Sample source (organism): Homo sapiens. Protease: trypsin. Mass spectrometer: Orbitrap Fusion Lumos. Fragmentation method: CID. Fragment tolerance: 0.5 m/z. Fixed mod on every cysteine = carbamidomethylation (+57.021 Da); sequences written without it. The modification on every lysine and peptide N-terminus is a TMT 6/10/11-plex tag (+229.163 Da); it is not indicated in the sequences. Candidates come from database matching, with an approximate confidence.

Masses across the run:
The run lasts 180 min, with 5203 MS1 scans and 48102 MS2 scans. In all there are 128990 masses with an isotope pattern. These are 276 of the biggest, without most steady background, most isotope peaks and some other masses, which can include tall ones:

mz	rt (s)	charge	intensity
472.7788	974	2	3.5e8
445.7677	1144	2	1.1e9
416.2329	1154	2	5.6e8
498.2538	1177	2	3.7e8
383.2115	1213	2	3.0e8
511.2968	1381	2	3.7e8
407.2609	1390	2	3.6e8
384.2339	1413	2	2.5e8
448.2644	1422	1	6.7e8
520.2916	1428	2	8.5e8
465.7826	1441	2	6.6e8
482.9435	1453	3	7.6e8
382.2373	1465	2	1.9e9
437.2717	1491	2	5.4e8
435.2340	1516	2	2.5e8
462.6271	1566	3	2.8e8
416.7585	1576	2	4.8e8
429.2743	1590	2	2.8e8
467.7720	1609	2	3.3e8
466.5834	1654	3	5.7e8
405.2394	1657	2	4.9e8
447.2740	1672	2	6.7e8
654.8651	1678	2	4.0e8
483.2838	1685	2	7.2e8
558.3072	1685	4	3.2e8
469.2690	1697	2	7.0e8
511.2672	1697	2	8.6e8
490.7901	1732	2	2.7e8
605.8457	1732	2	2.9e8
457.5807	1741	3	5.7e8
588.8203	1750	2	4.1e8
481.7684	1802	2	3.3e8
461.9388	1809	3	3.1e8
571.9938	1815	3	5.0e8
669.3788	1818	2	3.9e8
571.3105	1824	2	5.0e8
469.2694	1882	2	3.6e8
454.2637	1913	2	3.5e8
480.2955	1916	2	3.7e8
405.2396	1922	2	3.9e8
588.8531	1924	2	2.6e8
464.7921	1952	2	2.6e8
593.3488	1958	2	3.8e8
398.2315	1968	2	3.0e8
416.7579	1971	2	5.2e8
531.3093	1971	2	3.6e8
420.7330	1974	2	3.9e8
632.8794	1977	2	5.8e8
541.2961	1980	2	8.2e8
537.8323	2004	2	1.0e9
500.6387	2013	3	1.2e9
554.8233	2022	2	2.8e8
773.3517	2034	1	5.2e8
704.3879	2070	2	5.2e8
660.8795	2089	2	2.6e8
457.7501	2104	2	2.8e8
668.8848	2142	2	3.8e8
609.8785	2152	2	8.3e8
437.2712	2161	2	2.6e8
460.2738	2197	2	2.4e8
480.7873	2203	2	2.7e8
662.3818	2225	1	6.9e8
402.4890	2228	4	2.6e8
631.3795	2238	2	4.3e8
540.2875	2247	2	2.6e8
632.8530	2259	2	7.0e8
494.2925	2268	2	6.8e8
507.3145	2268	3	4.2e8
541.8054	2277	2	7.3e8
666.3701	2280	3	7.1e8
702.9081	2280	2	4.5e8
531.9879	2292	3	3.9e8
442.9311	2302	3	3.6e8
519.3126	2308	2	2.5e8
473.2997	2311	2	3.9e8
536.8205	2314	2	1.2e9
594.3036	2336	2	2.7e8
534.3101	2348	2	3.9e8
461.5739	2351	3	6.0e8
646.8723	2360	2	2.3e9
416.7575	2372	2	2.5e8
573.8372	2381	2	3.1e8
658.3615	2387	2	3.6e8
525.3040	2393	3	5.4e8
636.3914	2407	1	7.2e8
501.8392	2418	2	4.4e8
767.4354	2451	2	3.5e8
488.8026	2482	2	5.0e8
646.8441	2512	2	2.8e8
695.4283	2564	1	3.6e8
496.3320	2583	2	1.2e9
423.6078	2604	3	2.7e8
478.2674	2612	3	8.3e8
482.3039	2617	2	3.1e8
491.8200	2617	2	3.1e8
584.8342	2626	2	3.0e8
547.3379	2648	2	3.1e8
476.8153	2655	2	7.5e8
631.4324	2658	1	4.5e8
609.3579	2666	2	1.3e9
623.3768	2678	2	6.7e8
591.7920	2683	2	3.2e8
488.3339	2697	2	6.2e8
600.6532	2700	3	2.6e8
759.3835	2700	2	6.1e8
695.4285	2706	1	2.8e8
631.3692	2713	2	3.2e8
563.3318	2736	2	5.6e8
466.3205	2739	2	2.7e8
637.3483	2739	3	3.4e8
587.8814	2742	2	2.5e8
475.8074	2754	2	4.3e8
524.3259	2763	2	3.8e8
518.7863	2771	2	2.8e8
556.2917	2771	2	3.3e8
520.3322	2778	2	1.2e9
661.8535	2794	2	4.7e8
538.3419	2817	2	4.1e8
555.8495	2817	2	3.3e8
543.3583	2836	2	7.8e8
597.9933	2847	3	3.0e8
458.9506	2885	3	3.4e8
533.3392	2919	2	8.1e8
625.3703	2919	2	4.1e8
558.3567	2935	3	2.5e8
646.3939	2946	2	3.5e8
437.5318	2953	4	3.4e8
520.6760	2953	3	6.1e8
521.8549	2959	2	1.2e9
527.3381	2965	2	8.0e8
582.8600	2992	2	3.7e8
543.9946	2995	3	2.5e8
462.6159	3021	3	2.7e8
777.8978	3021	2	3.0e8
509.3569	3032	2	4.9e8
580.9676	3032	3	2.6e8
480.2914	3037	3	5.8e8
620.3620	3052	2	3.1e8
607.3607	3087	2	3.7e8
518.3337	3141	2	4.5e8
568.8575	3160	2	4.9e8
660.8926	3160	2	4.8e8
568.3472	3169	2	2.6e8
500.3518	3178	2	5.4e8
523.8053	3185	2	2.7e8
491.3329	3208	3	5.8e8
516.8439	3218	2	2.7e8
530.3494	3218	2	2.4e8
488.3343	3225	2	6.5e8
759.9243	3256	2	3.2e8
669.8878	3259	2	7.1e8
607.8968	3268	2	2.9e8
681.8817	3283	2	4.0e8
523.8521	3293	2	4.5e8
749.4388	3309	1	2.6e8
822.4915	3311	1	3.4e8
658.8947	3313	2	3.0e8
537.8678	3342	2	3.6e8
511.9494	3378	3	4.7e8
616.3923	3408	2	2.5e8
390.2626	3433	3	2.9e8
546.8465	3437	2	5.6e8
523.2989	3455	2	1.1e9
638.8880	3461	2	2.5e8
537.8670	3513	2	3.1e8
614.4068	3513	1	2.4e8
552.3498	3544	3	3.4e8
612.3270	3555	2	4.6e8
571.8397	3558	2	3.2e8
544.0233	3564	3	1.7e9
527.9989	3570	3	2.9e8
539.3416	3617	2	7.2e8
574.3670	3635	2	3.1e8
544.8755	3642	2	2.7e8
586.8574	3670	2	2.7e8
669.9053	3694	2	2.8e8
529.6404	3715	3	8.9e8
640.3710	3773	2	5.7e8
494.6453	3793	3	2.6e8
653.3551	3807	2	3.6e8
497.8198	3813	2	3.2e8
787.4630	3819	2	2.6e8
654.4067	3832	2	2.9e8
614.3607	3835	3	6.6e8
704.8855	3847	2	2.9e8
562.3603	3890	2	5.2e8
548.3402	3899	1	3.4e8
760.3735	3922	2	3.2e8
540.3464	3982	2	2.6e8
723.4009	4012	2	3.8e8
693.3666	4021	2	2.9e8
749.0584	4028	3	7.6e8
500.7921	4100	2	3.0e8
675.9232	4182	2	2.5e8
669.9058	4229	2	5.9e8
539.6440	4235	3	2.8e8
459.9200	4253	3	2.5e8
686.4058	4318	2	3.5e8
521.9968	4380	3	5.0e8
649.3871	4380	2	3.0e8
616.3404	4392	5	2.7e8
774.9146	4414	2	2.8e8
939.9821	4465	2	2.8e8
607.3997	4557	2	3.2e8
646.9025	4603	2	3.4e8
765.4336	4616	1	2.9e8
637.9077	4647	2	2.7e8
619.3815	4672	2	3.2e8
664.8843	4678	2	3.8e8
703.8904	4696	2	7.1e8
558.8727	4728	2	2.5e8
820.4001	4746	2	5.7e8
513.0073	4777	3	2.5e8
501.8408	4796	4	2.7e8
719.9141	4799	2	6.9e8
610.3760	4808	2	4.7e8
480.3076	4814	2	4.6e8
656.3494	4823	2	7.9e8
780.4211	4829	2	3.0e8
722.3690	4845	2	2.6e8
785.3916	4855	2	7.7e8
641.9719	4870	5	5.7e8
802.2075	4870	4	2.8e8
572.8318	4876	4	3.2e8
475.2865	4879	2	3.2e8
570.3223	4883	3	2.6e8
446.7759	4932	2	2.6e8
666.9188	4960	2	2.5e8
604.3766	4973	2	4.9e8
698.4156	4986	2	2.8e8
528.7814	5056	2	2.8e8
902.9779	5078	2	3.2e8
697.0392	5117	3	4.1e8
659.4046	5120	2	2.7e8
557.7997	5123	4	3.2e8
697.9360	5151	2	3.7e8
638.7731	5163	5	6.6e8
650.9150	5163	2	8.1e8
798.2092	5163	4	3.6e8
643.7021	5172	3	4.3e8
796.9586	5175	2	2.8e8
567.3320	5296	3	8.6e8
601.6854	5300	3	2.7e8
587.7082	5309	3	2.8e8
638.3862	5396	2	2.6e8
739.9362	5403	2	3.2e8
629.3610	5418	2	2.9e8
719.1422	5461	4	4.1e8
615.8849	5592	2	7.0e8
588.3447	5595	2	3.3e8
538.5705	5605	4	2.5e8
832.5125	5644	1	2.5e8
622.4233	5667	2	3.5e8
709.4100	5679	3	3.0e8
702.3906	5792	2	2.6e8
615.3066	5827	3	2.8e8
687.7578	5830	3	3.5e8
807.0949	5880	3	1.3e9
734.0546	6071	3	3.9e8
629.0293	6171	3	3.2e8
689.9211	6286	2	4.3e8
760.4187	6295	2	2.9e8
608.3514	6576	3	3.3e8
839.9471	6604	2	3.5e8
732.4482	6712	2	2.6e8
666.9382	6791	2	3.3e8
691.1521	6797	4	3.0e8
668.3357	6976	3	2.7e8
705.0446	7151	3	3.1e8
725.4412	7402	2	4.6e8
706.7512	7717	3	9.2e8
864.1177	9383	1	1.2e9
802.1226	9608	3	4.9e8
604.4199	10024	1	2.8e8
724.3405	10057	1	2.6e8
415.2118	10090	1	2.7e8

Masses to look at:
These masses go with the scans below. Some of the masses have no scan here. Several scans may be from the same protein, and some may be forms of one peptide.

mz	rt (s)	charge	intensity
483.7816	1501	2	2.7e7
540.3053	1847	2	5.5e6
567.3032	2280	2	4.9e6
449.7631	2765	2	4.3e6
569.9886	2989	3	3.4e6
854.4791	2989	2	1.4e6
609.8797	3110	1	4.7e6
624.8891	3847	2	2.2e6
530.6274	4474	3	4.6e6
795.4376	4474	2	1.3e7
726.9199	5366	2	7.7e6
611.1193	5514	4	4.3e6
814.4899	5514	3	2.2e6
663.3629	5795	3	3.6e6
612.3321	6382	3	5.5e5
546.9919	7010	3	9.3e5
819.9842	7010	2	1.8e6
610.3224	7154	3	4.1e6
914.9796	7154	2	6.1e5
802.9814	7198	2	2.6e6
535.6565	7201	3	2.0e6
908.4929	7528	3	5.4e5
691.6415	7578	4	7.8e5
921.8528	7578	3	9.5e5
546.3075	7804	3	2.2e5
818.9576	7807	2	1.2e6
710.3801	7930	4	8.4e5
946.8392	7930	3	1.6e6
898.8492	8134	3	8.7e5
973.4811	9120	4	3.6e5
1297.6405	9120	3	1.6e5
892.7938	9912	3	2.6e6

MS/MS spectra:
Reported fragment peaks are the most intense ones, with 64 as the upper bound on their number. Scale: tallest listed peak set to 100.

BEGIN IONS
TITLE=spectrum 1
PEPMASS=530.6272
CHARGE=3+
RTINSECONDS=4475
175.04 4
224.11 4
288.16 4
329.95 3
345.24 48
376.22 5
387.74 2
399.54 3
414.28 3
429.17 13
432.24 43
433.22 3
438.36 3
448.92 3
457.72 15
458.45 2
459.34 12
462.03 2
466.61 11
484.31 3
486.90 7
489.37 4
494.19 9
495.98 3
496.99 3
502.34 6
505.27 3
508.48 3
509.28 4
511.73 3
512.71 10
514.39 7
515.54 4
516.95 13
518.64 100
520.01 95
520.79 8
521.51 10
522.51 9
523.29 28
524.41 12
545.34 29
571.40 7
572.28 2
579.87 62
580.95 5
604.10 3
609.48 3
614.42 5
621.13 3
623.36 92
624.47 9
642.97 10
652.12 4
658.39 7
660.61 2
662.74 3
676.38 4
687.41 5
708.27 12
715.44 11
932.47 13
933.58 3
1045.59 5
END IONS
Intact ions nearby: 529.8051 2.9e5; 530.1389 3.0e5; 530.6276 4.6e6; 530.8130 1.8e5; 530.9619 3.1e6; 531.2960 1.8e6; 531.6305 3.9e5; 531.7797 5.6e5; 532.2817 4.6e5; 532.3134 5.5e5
Fragment matches: 175.04 y1; 288.16 y2; 345.24 y3; 432.24 y4; 545.34 y5; 658.39 y6; 329.95 y6++; 715.44 y7; 516.95 y10++; 687.41 b4; 438.36 b6++; 932.47 b7; 466.61 b7++; 1045.59 b8; 523.29 b8++; 579.87 b9++; 623.36 b10++; 708.27 b12++; 414.28 y4-H2O; 457.72 b7-H2O++; 642.97 b11-H2O++; 429.17 b2 or b6-H2O++; 433.22 y4 M+1; 933.58 b7 M+1
Top candidate: AQEESTGLLSGLR
Match probability: 99%
Source protein: General transcription factor IIH subunit 4 (GTF2H4, Q92759)

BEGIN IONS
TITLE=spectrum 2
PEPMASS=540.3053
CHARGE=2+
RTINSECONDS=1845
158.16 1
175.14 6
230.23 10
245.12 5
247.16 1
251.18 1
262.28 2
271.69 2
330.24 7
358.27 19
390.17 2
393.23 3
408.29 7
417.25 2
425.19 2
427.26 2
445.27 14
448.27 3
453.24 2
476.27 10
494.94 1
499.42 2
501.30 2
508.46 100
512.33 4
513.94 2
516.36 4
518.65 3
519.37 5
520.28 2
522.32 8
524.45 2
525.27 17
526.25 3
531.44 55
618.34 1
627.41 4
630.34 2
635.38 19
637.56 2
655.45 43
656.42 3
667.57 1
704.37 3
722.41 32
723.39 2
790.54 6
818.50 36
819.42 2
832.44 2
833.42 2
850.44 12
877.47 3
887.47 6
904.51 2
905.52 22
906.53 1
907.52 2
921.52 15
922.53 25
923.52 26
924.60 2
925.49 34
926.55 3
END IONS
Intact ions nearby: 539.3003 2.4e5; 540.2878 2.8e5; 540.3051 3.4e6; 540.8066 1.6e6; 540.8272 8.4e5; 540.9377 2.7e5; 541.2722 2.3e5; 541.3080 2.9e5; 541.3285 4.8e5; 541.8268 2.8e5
Fragment matches: 175.14 y1; 425.19 y3; 635.38 y5; 722.41 y6; 358.27 b1; 445.27 b2; 655.45 b4; 818.50 b5; 905.52 b6; 245.12 y2-NH3; 408.29 y3-NH3; 704.37 y6-H2O; 525.27 b3-NH3; 887.47 b6-H2O; 330.24 a1; 417.25 a2; 627.41 a4; 790.54 a5; 531.44 p-H2O++; 526.25 b3-NH3 M+1; 656.42 b4 M+1; 723.39 y6 M+1; 819.42 b5 M+1; 906.53 b6 M+1
Top candidate: QSPLYSR
Match probability: 98%
Source protein: Xyloside xylosyltransferase 1 (XXYLT1, Q8NBI6)

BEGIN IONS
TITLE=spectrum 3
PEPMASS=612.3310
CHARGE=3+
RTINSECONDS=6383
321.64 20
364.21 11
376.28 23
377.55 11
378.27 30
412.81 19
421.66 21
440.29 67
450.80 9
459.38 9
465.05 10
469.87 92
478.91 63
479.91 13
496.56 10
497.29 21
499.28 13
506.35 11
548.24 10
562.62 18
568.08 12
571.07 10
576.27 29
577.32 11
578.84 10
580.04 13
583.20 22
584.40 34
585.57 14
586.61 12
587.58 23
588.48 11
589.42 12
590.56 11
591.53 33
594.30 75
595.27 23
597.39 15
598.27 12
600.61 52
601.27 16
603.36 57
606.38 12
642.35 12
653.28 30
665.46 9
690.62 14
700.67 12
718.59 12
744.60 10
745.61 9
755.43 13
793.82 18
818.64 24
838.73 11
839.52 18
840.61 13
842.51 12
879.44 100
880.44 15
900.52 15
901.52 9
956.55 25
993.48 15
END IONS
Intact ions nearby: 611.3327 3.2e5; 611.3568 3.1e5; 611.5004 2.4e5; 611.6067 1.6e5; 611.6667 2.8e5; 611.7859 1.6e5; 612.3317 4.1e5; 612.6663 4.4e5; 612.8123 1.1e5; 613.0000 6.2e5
Fragment matches: 506.35 y4; 653.28 y5; 879.44 y7; 440.29 y7++; 993.48 y8; 497.29 y8++; 597.39 y10++; 642.35 b3; 321.64 b3++; 755.43 b4; 378.27 b4++; 842.51 b5; 956.55 b6; 478.91 b6++; 591.53 b8++; 665.46 b9++; 469.87 b6-H2O++; 880.44 y7 M+1
Top candidate: HFQISNPEFAFLR
Match probability: 99%
Source protein: 1-phosphatidylinositol 4,5-bisphosphate phosphodiesterase gamma-1 (PLCG1, P19174)

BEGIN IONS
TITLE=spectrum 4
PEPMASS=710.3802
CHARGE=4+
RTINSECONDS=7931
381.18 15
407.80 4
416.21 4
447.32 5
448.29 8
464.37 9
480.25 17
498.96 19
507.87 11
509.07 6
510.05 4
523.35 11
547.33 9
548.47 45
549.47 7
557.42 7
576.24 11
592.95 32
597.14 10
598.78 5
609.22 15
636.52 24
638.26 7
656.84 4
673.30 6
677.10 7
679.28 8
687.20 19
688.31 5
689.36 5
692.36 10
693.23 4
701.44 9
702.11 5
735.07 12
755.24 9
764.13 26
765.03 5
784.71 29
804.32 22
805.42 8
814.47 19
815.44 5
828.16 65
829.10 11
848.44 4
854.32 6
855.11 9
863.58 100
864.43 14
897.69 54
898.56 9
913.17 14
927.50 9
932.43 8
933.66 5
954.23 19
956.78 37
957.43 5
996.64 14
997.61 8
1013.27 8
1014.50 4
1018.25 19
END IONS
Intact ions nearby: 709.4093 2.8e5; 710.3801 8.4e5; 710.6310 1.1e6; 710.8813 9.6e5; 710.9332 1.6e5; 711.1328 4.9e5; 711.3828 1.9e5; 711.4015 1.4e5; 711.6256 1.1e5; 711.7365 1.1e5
Fragment matches: 416.21 y3; 576.24 y4; 804.32 y6; 932.43 y7; 656.84 y11++; 735.07 y12++; 784.71 y13++; 828.16 y14++; 863.58 y15++; 913.17 y16++; 609.22 y16+++; 956.78 y17++; 1013.27 y18++; 701.44 b4; 814.47 b5; 927.50 b6; 592.95 b9++; 764.13 b12++; 897.69 b15++; 954.23 b16++; 1018.25 b17++; 687.20 y5-H2O; 996.64 b7-H2O; 523.35 y8++ or y13+++; 688.31 y5-H2O M+1; 805.42 y6 M+1; 815.44 b5 M+1; 997.61 b7-H2O M+1
Top candidate: QIDDILSVASVRPAVLQVECHPY
Match probability: 99%
Source protein: Aldo-keto reductase family 1 member A1 (AKR1A1, P14550)

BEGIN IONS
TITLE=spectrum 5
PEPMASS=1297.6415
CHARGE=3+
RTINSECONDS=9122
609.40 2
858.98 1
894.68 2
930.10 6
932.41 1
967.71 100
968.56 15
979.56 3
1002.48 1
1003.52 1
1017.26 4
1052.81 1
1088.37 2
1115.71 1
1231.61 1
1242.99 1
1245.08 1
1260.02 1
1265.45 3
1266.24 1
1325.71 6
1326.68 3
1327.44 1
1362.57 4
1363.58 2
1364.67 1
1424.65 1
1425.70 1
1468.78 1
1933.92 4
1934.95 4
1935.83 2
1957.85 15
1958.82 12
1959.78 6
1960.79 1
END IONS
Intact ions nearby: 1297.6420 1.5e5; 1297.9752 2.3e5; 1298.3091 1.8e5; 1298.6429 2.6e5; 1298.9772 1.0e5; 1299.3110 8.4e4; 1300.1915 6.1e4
Fragment matches: 1002.48 y8; 1325.71 y11; 1933.92 y16; 967.71 y16++; 1017.26 y17++; 1265.45 y22++; 932.41 b7; 1362.57 b11; 930.10 b16++; 1957.85 b17; 979.56 b17++; 1326.68 y11 M+1; 1363.58 b11 M+1; 1934.95 y16 M+1; 1958.82 b17 M+1
Top candidate: DEQDGASAETEPWAAAVPPEWVPIIQQDIQSQR
Match probability: 90%
Source protein: Large proline-rich protein BAG6 (BAG6, P46379)

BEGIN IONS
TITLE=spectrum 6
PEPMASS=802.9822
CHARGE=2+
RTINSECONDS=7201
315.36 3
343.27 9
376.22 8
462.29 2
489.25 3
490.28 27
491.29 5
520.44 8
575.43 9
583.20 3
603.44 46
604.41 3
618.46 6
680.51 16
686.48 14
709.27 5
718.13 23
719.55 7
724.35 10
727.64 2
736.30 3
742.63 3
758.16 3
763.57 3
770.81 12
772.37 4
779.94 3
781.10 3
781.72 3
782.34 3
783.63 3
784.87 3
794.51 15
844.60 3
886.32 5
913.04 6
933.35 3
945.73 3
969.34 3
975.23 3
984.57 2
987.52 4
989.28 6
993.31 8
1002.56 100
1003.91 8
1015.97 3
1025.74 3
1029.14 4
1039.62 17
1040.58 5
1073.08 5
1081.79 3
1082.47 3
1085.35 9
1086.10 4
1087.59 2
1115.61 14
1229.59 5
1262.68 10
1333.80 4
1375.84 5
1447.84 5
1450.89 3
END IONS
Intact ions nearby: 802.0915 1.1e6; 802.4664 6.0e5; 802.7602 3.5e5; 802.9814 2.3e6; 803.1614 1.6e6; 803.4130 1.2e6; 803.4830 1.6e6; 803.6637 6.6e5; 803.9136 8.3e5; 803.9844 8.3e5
Fragment matches: 376.22 y1; 618.46 y3; 719.55 y4; 1002.56 y6; 1115.61 y7; 1262.68 y8; 343.27 b1; 490.28 b2; 603.44 b3; 987.52 b6; 1229.59 b8; 984.57 y6-H2O; 315.36 a1; 462.29 a2; 575.43 a3; 491.29 b2 M+1; 604.41 b3 M+1
Top candidate: LFIPWTNQK
Match probability: 99%
Source protein: Integrator complex subunit 11 (INTS11, Q5TA45)

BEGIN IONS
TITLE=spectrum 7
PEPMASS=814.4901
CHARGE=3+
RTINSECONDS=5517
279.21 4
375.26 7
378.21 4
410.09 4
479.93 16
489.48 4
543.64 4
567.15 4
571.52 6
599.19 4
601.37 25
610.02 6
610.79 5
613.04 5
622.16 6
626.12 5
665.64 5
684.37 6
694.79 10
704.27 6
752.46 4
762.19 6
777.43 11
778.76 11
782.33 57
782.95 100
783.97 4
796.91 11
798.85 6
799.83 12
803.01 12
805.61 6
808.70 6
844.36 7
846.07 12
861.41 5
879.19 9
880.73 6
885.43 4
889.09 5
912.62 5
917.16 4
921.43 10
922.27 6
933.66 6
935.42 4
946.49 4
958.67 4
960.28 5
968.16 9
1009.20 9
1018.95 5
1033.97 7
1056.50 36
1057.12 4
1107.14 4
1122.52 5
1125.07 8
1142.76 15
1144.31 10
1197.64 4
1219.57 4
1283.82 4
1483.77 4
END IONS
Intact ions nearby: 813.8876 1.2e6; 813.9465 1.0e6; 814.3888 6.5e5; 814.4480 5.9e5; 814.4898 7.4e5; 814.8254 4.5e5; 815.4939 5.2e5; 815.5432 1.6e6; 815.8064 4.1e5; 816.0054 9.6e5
Fragment matches: 601.37 y3; 958.67 y4; 479.93 y4++; 879.19 y11++; 1056.50 y15++; 1483.77 b12; 921.43 b13++
Top candidate: TPSGLLINSELEKPQK
Match probability: 98%
Source protein: Histone-lysine N-methyltransferase 2A (KMT2A, Q03164)

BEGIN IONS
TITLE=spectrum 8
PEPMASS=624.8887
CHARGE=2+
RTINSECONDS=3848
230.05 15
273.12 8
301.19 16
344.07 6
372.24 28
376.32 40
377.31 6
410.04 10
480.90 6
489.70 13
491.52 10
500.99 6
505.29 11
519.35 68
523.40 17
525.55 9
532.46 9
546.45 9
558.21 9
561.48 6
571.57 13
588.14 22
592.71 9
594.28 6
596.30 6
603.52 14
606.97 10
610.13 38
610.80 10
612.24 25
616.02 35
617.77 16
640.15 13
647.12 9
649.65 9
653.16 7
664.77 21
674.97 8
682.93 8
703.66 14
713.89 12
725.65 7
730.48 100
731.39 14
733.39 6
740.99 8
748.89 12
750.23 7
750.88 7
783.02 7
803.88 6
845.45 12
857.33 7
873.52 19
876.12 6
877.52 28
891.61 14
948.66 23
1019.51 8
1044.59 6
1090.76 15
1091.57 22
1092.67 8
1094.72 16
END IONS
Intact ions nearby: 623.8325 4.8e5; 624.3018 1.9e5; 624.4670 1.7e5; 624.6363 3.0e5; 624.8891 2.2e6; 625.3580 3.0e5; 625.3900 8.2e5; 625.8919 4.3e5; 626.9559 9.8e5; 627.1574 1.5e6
Fragment matches: 376.32 y1; 532.46 y3; 730.48 y5; 877.52 y6; 948.66 y7; 301.19 b1; 372.24 b2; 519.35 b3; 873.52 b7; 273.12 a1; 616.02 p-H2O++; 377.31 y1 M+1; 731.39 y5 M+1
Top candidate: AAFPTGVK
Match probability: 99%
Source protein: Gamma-tubulin complex component 6 (TUBGCP6, Q96RT7)

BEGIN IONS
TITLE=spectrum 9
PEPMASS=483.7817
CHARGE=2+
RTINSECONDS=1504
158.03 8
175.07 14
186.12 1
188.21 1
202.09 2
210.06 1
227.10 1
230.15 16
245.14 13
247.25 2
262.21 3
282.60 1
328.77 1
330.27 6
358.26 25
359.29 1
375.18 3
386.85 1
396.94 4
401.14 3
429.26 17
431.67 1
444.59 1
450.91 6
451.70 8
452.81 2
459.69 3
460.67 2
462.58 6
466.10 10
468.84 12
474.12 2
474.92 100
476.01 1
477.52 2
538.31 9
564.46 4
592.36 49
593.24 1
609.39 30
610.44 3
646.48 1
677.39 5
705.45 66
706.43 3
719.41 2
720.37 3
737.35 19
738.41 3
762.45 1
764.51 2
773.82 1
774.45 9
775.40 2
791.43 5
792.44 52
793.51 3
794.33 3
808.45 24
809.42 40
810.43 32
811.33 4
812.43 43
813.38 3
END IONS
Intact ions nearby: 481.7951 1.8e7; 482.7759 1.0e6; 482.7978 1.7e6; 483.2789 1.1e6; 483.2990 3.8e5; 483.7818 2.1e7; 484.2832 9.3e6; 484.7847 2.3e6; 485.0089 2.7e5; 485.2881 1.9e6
Fragment matches: -
Top candidate: unknown

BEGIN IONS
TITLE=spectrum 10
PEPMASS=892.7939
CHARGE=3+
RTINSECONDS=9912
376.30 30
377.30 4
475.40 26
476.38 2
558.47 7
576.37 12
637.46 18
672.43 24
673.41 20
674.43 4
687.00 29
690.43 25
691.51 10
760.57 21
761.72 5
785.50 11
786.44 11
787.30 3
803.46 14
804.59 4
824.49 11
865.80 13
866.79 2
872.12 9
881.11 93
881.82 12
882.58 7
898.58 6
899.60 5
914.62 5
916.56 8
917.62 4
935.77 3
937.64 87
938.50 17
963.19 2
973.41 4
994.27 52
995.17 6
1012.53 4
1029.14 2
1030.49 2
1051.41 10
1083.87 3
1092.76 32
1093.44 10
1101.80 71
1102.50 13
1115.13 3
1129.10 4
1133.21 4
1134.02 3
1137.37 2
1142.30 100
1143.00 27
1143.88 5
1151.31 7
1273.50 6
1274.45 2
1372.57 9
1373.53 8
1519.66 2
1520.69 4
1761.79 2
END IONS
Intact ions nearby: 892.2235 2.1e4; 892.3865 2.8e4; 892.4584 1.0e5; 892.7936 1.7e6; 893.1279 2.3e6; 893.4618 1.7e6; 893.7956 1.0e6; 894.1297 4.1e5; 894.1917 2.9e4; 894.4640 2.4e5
Fragment matches: 376.30 y1; 475.40 y2; 576.37 y3; 690.43 y4; 803.46 y5; 916.56 y6; 1030.49 b6; 1273.50 b8; 637.46 b8++; 1372.57 b9; 687.00 b9++; 1519.66 b10; 760.57 b10++; 881.11 b12++; 937.64 b13++; 994.27 b14++; 1051.41 b15++; 1101.80 b16++; 558.47 y3-H2O; 672.43 y4-H2O; 785.50 y5-H2O; 898.58 y6-H2O; 872.12 b12-H2O++; 1092.76 b16-H2O++; 1142.30 b17-H2O++ or y17-NH3++; 476.38 y2 M+1; 691.51 y4 M+1; 804.59 y5 M+1; 917.62 y6 M+1; 1274.45 b8 M+1; 1373.53 b9 M+1
Top candidate: M[Oxidation]EM[Oxidation]DDFNEVFQILLNTVK
Match probability: 99%
Source protein: Protein diaphanous homolog 1 (DIAPH1, O60610)

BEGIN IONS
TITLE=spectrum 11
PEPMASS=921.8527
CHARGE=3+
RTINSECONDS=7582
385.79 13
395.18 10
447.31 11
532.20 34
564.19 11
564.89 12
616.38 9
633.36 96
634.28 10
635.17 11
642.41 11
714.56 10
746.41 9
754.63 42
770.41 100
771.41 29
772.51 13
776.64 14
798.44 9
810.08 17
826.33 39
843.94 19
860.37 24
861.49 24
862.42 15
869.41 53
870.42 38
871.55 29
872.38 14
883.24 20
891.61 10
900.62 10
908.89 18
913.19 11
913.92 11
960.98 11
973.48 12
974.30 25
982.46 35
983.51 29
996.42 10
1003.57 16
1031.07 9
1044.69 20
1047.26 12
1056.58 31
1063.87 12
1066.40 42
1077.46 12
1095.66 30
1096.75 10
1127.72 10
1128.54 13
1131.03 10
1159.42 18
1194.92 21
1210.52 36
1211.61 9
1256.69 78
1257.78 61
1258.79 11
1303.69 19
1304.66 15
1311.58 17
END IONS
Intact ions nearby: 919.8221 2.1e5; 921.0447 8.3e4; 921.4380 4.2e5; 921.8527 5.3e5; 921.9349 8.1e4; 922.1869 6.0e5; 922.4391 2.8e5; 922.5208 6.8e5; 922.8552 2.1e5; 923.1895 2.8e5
Fragment matches: 447.31 y2; 633.36 y4; 770.41 y5; 385.79 y5++; 869.41 y6; 982.46 y7; 1095.66 y8; 754.63 y12++; 996.42 y17++; 1056.58 b8; 1127.72 b9; 1256.69 b10; 891.61 b15++; 1066.40 b18++; 1159.42 b20++; 616.38 y4-NH3; 776.64 b13-H2O++; 1194.92 b21++ or y9; 634.28 y4 M+1; 771.41 y5 M+1; 870.42 y6 M+1; 1096.75 y8 M+1; 1257.78 b10 M+1
Top candidate: GIMQLVGQAEPESVLLVHGEAK
Match probability: 99%
Source protein: Integrator complex subunit 11 (INTS11, Q5TA45)

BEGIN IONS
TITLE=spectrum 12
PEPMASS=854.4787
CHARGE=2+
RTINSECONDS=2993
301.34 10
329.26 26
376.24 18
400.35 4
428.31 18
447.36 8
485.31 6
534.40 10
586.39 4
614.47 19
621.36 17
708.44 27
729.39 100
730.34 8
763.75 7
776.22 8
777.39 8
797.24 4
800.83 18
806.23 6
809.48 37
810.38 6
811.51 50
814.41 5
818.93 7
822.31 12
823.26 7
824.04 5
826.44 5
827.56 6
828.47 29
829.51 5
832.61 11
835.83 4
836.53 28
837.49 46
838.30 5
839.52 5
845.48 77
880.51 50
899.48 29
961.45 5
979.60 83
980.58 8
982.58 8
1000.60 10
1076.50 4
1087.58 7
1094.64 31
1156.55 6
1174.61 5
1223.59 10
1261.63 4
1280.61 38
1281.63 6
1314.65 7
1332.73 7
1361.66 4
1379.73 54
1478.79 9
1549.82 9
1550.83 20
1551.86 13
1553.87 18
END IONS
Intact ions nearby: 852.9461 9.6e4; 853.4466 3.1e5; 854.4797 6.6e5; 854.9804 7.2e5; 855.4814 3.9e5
Fragment matches: 376.24 y1; 447.36 y2; 534.40 y3; 621.36 y4; 708.44 y5; 809.48 y6; 880.51 y7; 979.60 y8; 1094.64 y9; 1223.59 y10; 1280.61 y11; 1379.73 y12; 329.26 b1; 428.31 b2; 485.31 b3; 614.47 b4; 729.39 b5; 828.47 b6; 899.48 b7; 1000.60 b8; 1087.58 b9; 1174.61 b10; 1261.63 b11; 1332.73 b12; 1076.50 y9-H2O; 1361.66 y12-H2O; 982.58 b8-H2O; 1156.55 b10-H2O; 1314.65 b12-H2O; 301.34 a1; 400.35 a2; 586.39 a4; 845.48 p-H2O++; 730.34 b5 M+1; 829.51 b6 M+1; 980.58 y8 M+1; 1281.63 y11 M+1
Top candidate: VVGEDVATSSSAK
Match probability: 99%
Source protein: Histone-lysine N-methyltransferase 2A (KMT2A, Q03164)

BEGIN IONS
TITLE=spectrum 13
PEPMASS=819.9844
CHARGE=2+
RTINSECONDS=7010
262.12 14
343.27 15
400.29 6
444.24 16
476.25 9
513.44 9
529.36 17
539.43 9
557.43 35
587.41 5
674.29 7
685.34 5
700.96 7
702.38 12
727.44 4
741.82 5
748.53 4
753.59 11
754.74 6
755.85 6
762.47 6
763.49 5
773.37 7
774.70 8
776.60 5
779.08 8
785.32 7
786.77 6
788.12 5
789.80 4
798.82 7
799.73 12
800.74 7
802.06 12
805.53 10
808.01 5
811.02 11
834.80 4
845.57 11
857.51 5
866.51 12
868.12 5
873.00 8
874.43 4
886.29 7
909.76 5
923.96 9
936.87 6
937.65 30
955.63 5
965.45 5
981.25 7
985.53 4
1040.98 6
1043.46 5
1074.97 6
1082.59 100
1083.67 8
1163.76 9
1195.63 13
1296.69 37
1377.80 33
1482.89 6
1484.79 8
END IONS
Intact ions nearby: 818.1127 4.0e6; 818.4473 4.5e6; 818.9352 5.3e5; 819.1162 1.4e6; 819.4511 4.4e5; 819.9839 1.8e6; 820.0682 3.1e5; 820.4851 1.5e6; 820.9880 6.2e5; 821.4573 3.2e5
Fragment matches: 262.12 y2; 476.25 y4; 702.38 y6; 773.37 y7; 985.53 y9; 1082.59 y10; 1195.63 y11; 1296.69 y12; 343.27 b1; 444.24 b2; 557.43 b3; 753.59 b5; 866.51 b6; 937.65 b7; 1163.76 b9; 1377.80 b11; 685.34 y6-NH3; 539.43 b3-H2O; 529.36 a3; 811.02 p-H2O++; 754.74 b5 M+1; 1083.67 y10 M+1
Top candidate: ITLPVLAPEVDSR
Match probability: 99%
Source protein: Galactoside alpha-(1,2)-fucosyltransferase 1 (FUT1, P19526)

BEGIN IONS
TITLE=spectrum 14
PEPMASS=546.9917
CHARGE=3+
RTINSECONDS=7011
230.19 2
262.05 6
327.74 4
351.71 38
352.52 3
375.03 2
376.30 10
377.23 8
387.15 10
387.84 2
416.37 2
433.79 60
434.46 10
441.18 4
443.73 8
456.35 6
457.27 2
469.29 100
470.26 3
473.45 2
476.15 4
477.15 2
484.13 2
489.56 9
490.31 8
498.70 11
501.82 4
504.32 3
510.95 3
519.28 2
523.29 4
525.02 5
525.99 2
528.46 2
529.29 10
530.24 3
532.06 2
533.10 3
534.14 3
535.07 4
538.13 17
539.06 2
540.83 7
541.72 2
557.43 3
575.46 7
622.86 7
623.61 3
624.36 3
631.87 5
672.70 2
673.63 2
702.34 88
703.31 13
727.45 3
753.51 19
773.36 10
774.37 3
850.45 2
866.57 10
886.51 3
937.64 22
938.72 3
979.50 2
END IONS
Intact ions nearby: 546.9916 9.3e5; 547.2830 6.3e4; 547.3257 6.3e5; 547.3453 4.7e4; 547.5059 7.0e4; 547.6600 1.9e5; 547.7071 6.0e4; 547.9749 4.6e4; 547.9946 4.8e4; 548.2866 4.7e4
The same neutral mass as scan 13, in a different charge state and at about the same time. The peaks in common include that scan's b3, b5, b6, b7, y2, y4, y6 and y7.
Fragment matches: 262.05 y2; 476.15 y4; 702.34 y6; 351.71 y6++; 773.36 y7; 387.15 y7++; 886.51 y8; 443.73 y8++; 557.43 b3; 753.51 b5; 866.57 b6; 433.79 b6++; 937.64 b7; 469.29 b7++; 631.87 b10++; 529.29 a3; 703.31 y6 M+1; 774.37 y7 M+1; 938.72 b7 M+1
Top candidate: ITLPVLAPEVDSR
Match probability: 99%
Source protein: Galactoside alpha-(1,2)-fucosyltransferase 1 (FUT1, P19526)

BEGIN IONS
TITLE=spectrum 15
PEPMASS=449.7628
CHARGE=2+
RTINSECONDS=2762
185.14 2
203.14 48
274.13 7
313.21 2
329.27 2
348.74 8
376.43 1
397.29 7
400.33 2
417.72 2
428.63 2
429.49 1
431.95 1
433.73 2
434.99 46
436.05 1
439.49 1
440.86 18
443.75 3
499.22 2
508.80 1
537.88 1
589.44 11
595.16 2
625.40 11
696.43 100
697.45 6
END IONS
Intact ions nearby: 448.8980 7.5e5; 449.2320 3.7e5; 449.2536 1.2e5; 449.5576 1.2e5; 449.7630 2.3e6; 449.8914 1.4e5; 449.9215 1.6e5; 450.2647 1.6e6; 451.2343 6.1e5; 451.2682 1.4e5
Fragment matches: 203.14 y2; 274.13 y3; 499.22 y5; 400.33 b2; 625.40 b4; 696.43 b5; 440.86 p-H2O++; 697.45 b5 M+1
Top candidate: GLPQAPS
Match probability: 65%
Competing matches: something else (prob. 35%)
Source protein: Integrator complex subunit 11 (INTS11, Q5TA45), if the peptide is right

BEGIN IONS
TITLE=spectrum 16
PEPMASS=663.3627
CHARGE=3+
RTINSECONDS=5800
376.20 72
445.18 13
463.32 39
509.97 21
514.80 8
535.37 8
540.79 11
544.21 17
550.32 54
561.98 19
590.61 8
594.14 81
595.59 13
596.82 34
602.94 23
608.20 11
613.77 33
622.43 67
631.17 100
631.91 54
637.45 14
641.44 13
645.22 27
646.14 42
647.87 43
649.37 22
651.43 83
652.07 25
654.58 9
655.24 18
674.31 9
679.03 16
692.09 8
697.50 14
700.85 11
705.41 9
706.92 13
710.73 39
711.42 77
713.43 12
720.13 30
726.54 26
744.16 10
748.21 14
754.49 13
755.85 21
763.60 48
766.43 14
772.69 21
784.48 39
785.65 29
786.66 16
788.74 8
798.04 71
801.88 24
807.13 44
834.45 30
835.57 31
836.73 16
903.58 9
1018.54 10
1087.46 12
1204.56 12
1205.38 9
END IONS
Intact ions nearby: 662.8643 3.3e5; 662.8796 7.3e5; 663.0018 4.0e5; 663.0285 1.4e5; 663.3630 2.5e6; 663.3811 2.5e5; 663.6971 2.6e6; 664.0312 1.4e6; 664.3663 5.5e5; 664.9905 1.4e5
Fragment matches: 376.20 y1; 463.32 y2; 550.32 y3; 697.50 y4; 784.48 y5; 705.41 b5; 834.45 b6; 1018.54 b8; 509.97 b8++; 1204.56 b10; 602.94 b10++; 646.14 b11++; 720.13 b12++; 763.60 b13++; 807.13 b14++; 766.43 y5-H2O; 637.45 b11-H2O++; 754.49 b13-H2O++; 798.04 b14-H2O++; 1205.38 b10 M+1
Top candidate: IGSFAEPSSVSFSSK
Match probability: 99%
Source protein: Histone-lysine N-methyltransferase 2A (KMT2A, Q03164)

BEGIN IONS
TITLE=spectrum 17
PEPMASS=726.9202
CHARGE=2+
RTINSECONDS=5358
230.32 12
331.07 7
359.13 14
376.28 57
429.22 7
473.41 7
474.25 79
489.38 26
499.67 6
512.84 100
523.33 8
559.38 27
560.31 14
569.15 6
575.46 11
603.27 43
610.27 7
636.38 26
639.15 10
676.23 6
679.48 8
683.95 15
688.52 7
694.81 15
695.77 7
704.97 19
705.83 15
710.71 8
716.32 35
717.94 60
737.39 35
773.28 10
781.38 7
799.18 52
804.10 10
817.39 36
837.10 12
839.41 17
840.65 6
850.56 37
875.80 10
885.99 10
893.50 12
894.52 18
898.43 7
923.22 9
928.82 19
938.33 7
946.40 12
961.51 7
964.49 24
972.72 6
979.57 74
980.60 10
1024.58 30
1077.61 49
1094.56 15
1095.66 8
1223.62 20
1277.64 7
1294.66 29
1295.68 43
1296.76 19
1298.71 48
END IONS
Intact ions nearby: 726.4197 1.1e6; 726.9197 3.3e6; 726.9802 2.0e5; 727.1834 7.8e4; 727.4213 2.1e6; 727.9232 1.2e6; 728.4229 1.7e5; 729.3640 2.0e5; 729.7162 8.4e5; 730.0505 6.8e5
Fragment matches: 376.28 y1; 489.38 y2; 636.38 y3; 737.39 y4; 850.56 y5; 979.57 y6; 1094.56 y7; 359.13 b1; 474.25 b2; 603.27 b3; 716.32 b4; 817.39 b5; 964.49 b6; 1077.61 b7; 961.51 y6-H2O; 946.40 b6-H2O; 331.07 a1; 717.94 p-H2O++; 980.60 y6 M+1; 1095.66 y7 M+1
Top candidate: EDELTFIK
Match probability: 99%
Source protein: 1-phosphatidylinositol 4,5-bisphosphate phosphodiesterase gamma-1 (PLCG1, P19174)

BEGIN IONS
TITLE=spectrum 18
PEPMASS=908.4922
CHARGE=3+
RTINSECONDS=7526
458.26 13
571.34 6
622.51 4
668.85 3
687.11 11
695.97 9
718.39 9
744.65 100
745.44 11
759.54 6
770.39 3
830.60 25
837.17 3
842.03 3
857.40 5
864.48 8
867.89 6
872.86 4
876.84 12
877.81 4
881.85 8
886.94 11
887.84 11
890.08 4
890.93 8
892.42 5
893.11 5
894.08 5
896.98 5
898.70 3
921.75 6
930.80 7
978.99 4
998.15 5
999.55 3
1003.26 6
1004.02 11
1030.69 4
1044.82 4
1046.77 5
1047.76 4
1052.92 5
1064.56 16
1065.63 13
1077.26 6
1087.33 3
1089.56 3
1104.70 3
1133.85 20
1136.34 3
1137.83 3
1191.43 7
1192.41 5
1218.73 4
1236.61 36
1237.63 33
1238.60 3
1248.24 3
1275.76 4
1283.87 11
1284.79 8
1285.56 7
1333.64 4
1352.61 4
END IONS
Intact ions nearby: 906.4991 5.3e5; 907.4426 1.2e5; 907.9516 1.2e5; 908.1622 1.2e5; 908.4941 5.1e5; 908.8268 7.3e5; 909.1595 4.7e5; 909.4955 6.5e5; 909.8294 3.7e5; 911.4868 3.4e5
Fragment matches: 864.48 y8; 1064.56 y10; 1236.61 y12; 1004.02 y17++; 1077.26 y18++; 1133.85 y19++; 458.26 b2; 571.34 b3; 718.39 b4; 687.11 b8++; 744.65 b9++; 830.60 b11++; 886.94 b12++; 978.99 b14++; 1333.64 y13-H2O; 1065.63 y10 M+1; 1237.63 y12 M+1
Top candidate: IDIFPAKEN[Deamidated]GDLSPFSGTSLR
Match probability: 95%
Source protein: 1-phosphatidylinositol 4,5-bisphosphate phosphodiesterase gamma-1 (PLCG1, P19174)

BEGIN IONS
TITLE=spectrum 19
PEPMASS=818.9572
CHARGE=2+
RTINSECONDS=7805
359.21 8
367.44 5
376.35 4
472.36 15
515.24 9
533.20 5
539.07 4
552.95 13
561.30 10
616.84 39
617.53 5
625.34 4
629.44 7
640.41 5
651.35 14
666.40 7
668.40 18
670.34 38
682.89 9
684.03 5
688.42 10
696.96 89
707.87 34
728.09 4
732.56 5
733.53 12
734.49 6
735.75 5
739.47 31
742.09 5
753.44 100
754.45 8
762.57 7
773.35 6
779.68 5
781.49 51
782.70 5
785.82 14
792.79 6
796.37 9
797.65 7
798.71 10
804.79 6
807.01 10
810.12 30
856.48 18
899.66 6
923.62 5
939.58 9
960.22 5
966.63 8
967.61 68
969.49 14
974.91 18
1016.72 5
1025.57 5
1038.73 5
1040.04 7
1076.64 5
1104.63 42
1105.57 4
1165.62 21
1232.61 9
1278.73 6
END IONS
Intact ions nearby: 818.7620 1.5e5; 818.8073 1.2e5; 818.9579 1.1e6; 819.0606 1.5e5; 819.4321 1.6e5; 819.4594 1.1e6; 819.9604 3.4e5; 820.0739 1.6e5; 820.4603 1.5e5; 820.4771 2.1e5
Fragment matches: 533.20 y4; 670.34 y5; 856.48 y6; 969.49 y7; 1165.62 y9; 1278.73 y10; 359.21 b1; 472.36 b2; 668.40 b4; 781.49 b5; 967.61 b6; 1104.63 b7; 552.95 b7++; 1232.61 b8; 616.84 b8++; 696.96 b9++; 753.44 b10++; 515.24 y4-H2O; 651.35 b4-NH3; 640.41 a4; 939.58 a6; 1076.64 a7; 810.12 p-H2O++; 1105.57 b7 M+1
Top candidate: ELPVLWHQCLL
Match probability: 99%
Source protein: Bystin (BYSL, Q13895)

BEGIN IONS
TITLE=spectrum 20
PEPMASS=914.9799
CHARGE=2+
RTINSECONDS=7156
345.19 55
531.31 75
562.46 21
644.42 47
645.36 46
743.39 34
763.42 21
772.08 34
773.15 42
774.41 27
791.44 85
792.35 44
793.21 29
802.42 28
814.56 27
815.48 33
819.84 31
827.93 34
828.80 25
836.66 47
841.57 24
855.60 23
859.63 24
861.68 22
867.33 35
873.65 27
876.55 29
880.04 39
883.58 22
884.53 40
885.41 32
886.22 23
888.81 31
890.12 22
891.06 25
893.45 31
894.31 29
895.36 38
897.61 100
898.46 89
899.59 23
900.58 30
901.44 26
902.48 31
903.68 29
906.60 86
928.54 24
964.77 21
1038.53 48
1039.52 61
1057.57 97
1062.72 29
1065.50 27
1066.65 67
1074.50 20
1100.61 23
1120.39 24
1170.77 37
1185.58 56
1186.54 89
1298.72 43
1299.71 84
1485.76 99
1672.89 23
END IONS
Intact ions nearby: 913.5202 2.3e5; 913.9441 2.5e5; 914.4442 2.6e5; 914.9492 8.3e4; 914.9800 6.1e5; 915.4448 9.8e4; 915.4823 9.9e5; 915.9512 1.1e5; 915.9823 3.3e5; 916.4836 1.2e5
Fragment matches: 901.44 y7; 1038.53 y8; 1185.58 y9; 1298.72 y10; 345.19 b1; 644.42 b3; 791.44 b4; 928.54 b5; 827.93 b11++; 774.41 b4-NH3; 1039.52 b6-NH3; 763.42 a4; 900.58 a5; 531.31 y4 or b2; 792.35 b4 M+1
Top candidate: DWLFHQIEENLR
Match probability: 99%
Source protein: Protein TANC1 (TANC1, Q9C0D5)

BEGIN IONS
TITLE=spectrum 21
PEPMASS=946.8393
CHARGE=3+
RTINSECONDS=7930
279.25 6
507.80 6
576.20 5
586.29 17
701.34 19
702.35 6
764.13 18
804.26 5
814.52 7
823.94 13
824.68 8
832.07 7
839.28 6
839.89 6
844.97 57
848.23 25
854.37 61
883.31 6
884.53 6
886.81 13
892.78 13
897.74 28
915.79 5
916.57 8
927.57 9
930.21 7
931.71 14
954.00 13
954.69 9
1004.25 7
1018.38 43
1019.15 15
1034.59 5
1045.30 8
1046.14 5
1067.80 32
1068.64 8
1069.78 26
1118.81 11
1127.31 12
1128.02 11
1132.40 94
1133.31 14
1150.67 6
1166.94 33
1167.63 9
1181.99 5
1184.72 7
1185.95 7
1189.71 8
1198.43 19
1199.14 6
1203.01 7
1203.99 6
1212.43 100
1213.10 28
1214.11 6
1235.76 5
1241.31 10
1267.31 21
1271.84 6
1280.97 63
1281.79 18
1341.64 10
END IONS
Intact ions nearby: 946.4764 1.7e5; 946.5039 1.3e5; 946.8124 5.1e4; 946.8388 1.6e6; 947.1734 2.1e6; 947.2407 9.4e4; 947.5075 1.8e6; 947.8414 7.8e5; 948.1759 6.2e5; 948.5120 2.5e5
Same neutral mass as scan 4, at another charge and at about the same time. Recurring here: scan 4's b5, b6, b12++, b15++, b16++, b17++, y4 and y6.
Fragment matches: 279.25 y2; 576.20 y4; 804.26 y6; 1045.30 y8; 1069.78 y19++; 1127.31 y20++; 1241.31 y22++; 586.29 b3; 701.34 b4; 814.52 b5; 927.57 b6; 764.13 b12++; 848.23 b14++; 897.74 b15++; 954.00 b16++; 1018.38 b17++; 1067.80 b18++; 1132.40 b19++; 1212.43 b20++; 1280.97 b21++; 854.37 b21+++; 886.81 b22+++; 1198.43 y10-NH3; 1167.63 b9-NH3; 702.35 b4 M+1; 1046.14 y8 M+1
Top candidate: QIDDILSVASVRPAVLQVECHPY
Match probability: 99%
Source protein: Aldo-keto reductase family 1 member A1 (AKR1A1, P14550)

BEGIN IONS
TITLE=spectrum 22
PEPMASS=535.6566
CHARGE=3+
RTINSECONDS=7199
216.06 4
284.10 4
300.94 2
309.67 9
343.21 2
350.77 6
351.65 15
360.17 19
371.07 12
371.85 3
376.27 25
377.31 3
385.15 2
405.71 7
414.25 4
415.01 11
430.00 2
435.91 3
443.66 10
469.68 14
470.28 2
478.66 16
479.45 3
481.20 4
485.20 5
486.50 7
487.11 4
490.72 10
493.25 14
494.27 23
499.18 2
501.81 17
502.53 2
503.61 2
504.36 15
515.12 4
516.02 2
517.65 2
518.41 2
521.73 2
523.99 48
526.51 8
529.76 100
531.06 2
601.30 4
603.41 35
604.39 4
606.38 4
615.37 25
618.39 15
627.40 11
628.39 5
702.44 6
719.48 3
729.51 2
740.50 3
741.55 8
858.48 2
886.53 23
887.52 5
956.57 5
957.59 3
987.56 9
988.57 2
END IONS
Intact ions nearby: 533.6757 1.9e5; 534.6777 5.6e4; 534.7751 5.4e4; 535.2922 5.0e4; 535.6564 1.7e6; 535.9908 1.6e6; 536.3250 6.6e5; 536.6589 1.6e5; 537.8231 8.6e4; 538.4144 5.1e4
Same neutral mass as scan 6, at another charge and at about the same time. Shared peaks include scan 6's b3, b6, y1, y3 and y4.
Fragment matches: 376.27 y1; 504.36 y2; 618.39 y3; 309.67 y3++; 719.48 y4; 360.17 y4++; 501.81 y6++; 603.41 b3; 350.77 b4++; 886.53 b5; 443.66 b5++; 987.56 b6; 494.27 b6++; 615.37 b8++; 702.44 y4-NH3; 606.38 b8-H2O++; 493.25 y6-NH3++ or y6-H2O++; 529.76 p-H2O+++; 377.31 y1 M+1; 604.39 b3 M+1; 988.57 b6 M+1
Top candidate: LFIPWTNQK
Match probability: 99%
Source protein: Integrator complex subunit 11 (INTS11, Q5TA45)

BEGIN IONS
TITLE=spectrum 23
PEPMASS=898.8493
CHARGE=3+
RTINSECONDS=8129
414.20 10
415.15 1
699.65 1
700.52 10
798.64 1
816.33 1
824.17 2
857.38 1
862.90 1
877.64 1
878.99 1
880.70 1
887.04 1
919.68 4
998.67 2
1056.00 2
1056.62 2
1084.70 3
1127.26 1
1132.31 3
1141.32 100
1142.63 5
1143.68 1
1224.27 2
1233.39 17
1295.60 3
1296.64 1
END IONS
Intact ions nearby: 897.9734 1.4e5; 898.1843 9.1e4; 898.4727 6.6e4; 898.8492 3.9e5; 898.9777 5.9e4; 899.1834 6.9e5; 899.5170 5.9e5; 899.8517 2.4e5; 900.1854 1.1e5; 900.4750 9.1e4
Fragment matches: 414.20 y4; 1295.60 y13; 700.52 b9++; 919.68 b13++; 998.67 b15++; 1056.00 b16++; 1084.70 b17++; 1141.32 b18++; 1233.39 b20++; 1132.31 b18-H2O++; 1224.27 b20-H2O++; 415.15 y4 M+1; 1296.64 y13 M+1
Top candidate: VLGDTLLTKPVEISADGLPSPN
Match probability: 99%
Source protein: 1-phosphatidylinositol 4,5-bisphosphate phosphodiesterase gamma-1 (PLCG1, P19174)

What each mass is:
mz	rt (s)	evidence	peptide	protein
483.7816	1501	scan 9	not assigned	-
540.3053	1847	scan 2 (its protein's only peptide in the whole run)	QSPLYSR	XXYLT1 (rests on one peptide)
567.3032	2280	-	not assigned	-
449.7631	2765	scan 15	GLPQAPS (uncertain)	INTS11, if the peptide is right
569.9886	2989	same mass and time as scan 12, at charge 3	VVGEDVATSSSAK	KMT2A
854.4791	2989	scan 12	VVGEDVATSSSAK	KMT2A
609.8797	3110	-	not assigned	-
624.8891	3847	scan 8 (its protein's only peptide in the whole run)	AAFPTGVK	TUBGCP6 (rests on one peptide)
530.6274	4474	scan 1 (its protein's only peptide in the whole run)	AQEESTGLLSGLR	GTF2H4 (rests on one peptide)
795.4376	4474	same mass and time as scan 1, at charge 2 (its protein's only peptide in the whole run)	AQEESTGLLSGLR	GTF2H4 (rests on one peptide)
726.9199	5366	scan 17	EDELTFIK	PLCG1
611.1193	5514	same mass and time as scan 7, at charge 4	TPSGLLINSELEKPQK	KMT2A
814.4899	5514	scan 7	TPSGLLINSELEKPQK	KMT2A
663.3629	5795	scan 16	IGSFAEPSSVSFSSK	KMT2A
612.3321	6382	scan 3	HFQISNPEFAFLR	PLCG1
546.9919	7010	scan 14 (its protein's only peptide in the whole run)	ITLPVLAPEVDSR	FUT1 (rests on one peptide)
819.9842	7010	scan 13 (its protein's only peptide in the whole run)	ITLPVLAPEVDSR	FUT1 (rests on one peptide)
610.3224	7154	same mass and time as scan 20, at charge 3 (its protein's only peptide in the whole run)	DWLFHQIEENLR	TANC1 (rests on one peptide)
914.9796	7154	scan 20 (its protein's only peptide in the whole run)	DWLFHQIEENLR	TANC1 (rests on one peptide)
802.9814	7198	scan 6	LFIPWTNQK	INTS11
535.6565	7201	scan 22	LFIPWTNQK	INTS11
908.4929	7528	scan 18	IDIFPAKEN[Deamidated]GDLSPFSGTSLR	PLCG1
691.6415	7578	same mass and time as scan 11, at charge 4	GIMQLVGQAEPESVLLVHGEAK	INTS11
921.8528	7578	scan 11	GIMQLVGQAEPESVLLVHGEAK	INTS11
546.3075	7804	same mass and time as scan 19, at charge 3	ELPVLWHQCLL	BYSL
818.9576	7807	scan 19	ELPVLWHQCLL	BYSL
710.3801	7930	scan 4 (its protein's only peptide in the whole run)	QIDDILSVASVRPAVLQVECHPY	AKR1A1 (rests on one peptide)
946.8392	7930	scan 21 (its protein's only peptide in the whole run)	QIDDILSVASVRPAVLQVECHPY	AKR1A1 (rests on one peptide)
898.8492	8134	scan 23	VLGDTLLTKPVEISADGLPSPN	PLCG1
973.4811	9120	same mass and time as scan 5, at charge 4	DEQDGASAETEPWAAAVPPEWVPIIQQDIQSQR	BAG6
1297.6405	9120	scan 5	DEQDGASAETEPWAAAVPPEWVPIIQQDIQSQR	BAG6
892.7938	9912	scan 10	M[Oxidation]EM[Oxidation]DDFNEVFQILLNTVK	DIAPH1

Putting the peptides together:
- Scans 3, 17, 18 and 23: 4 peptides of 1-phosphatidylinositol 4,5-bisphosphate phosphodiesterase gamma-1 (PLCG1, P19174). These scans cover residues 432-453, 807-814, 1146-1158 and 1209-1229 of its 1290 residues.
- Scans 6, 11 and 22: 2 peptides of Integrator complex subunit 11 (INTS11, Q5TA45). These scans cover residues 281-289 and 397-418 of its 600 residues. Scan 15 may belong here too.
- Scans 7, 12 and 16: 3 peptides of Histone-lysine N-methyltransferase 2A (KMT2A, Q03164). These scans cover residues 314-329, 916-928 and 2348-2362 of its 3969 residues.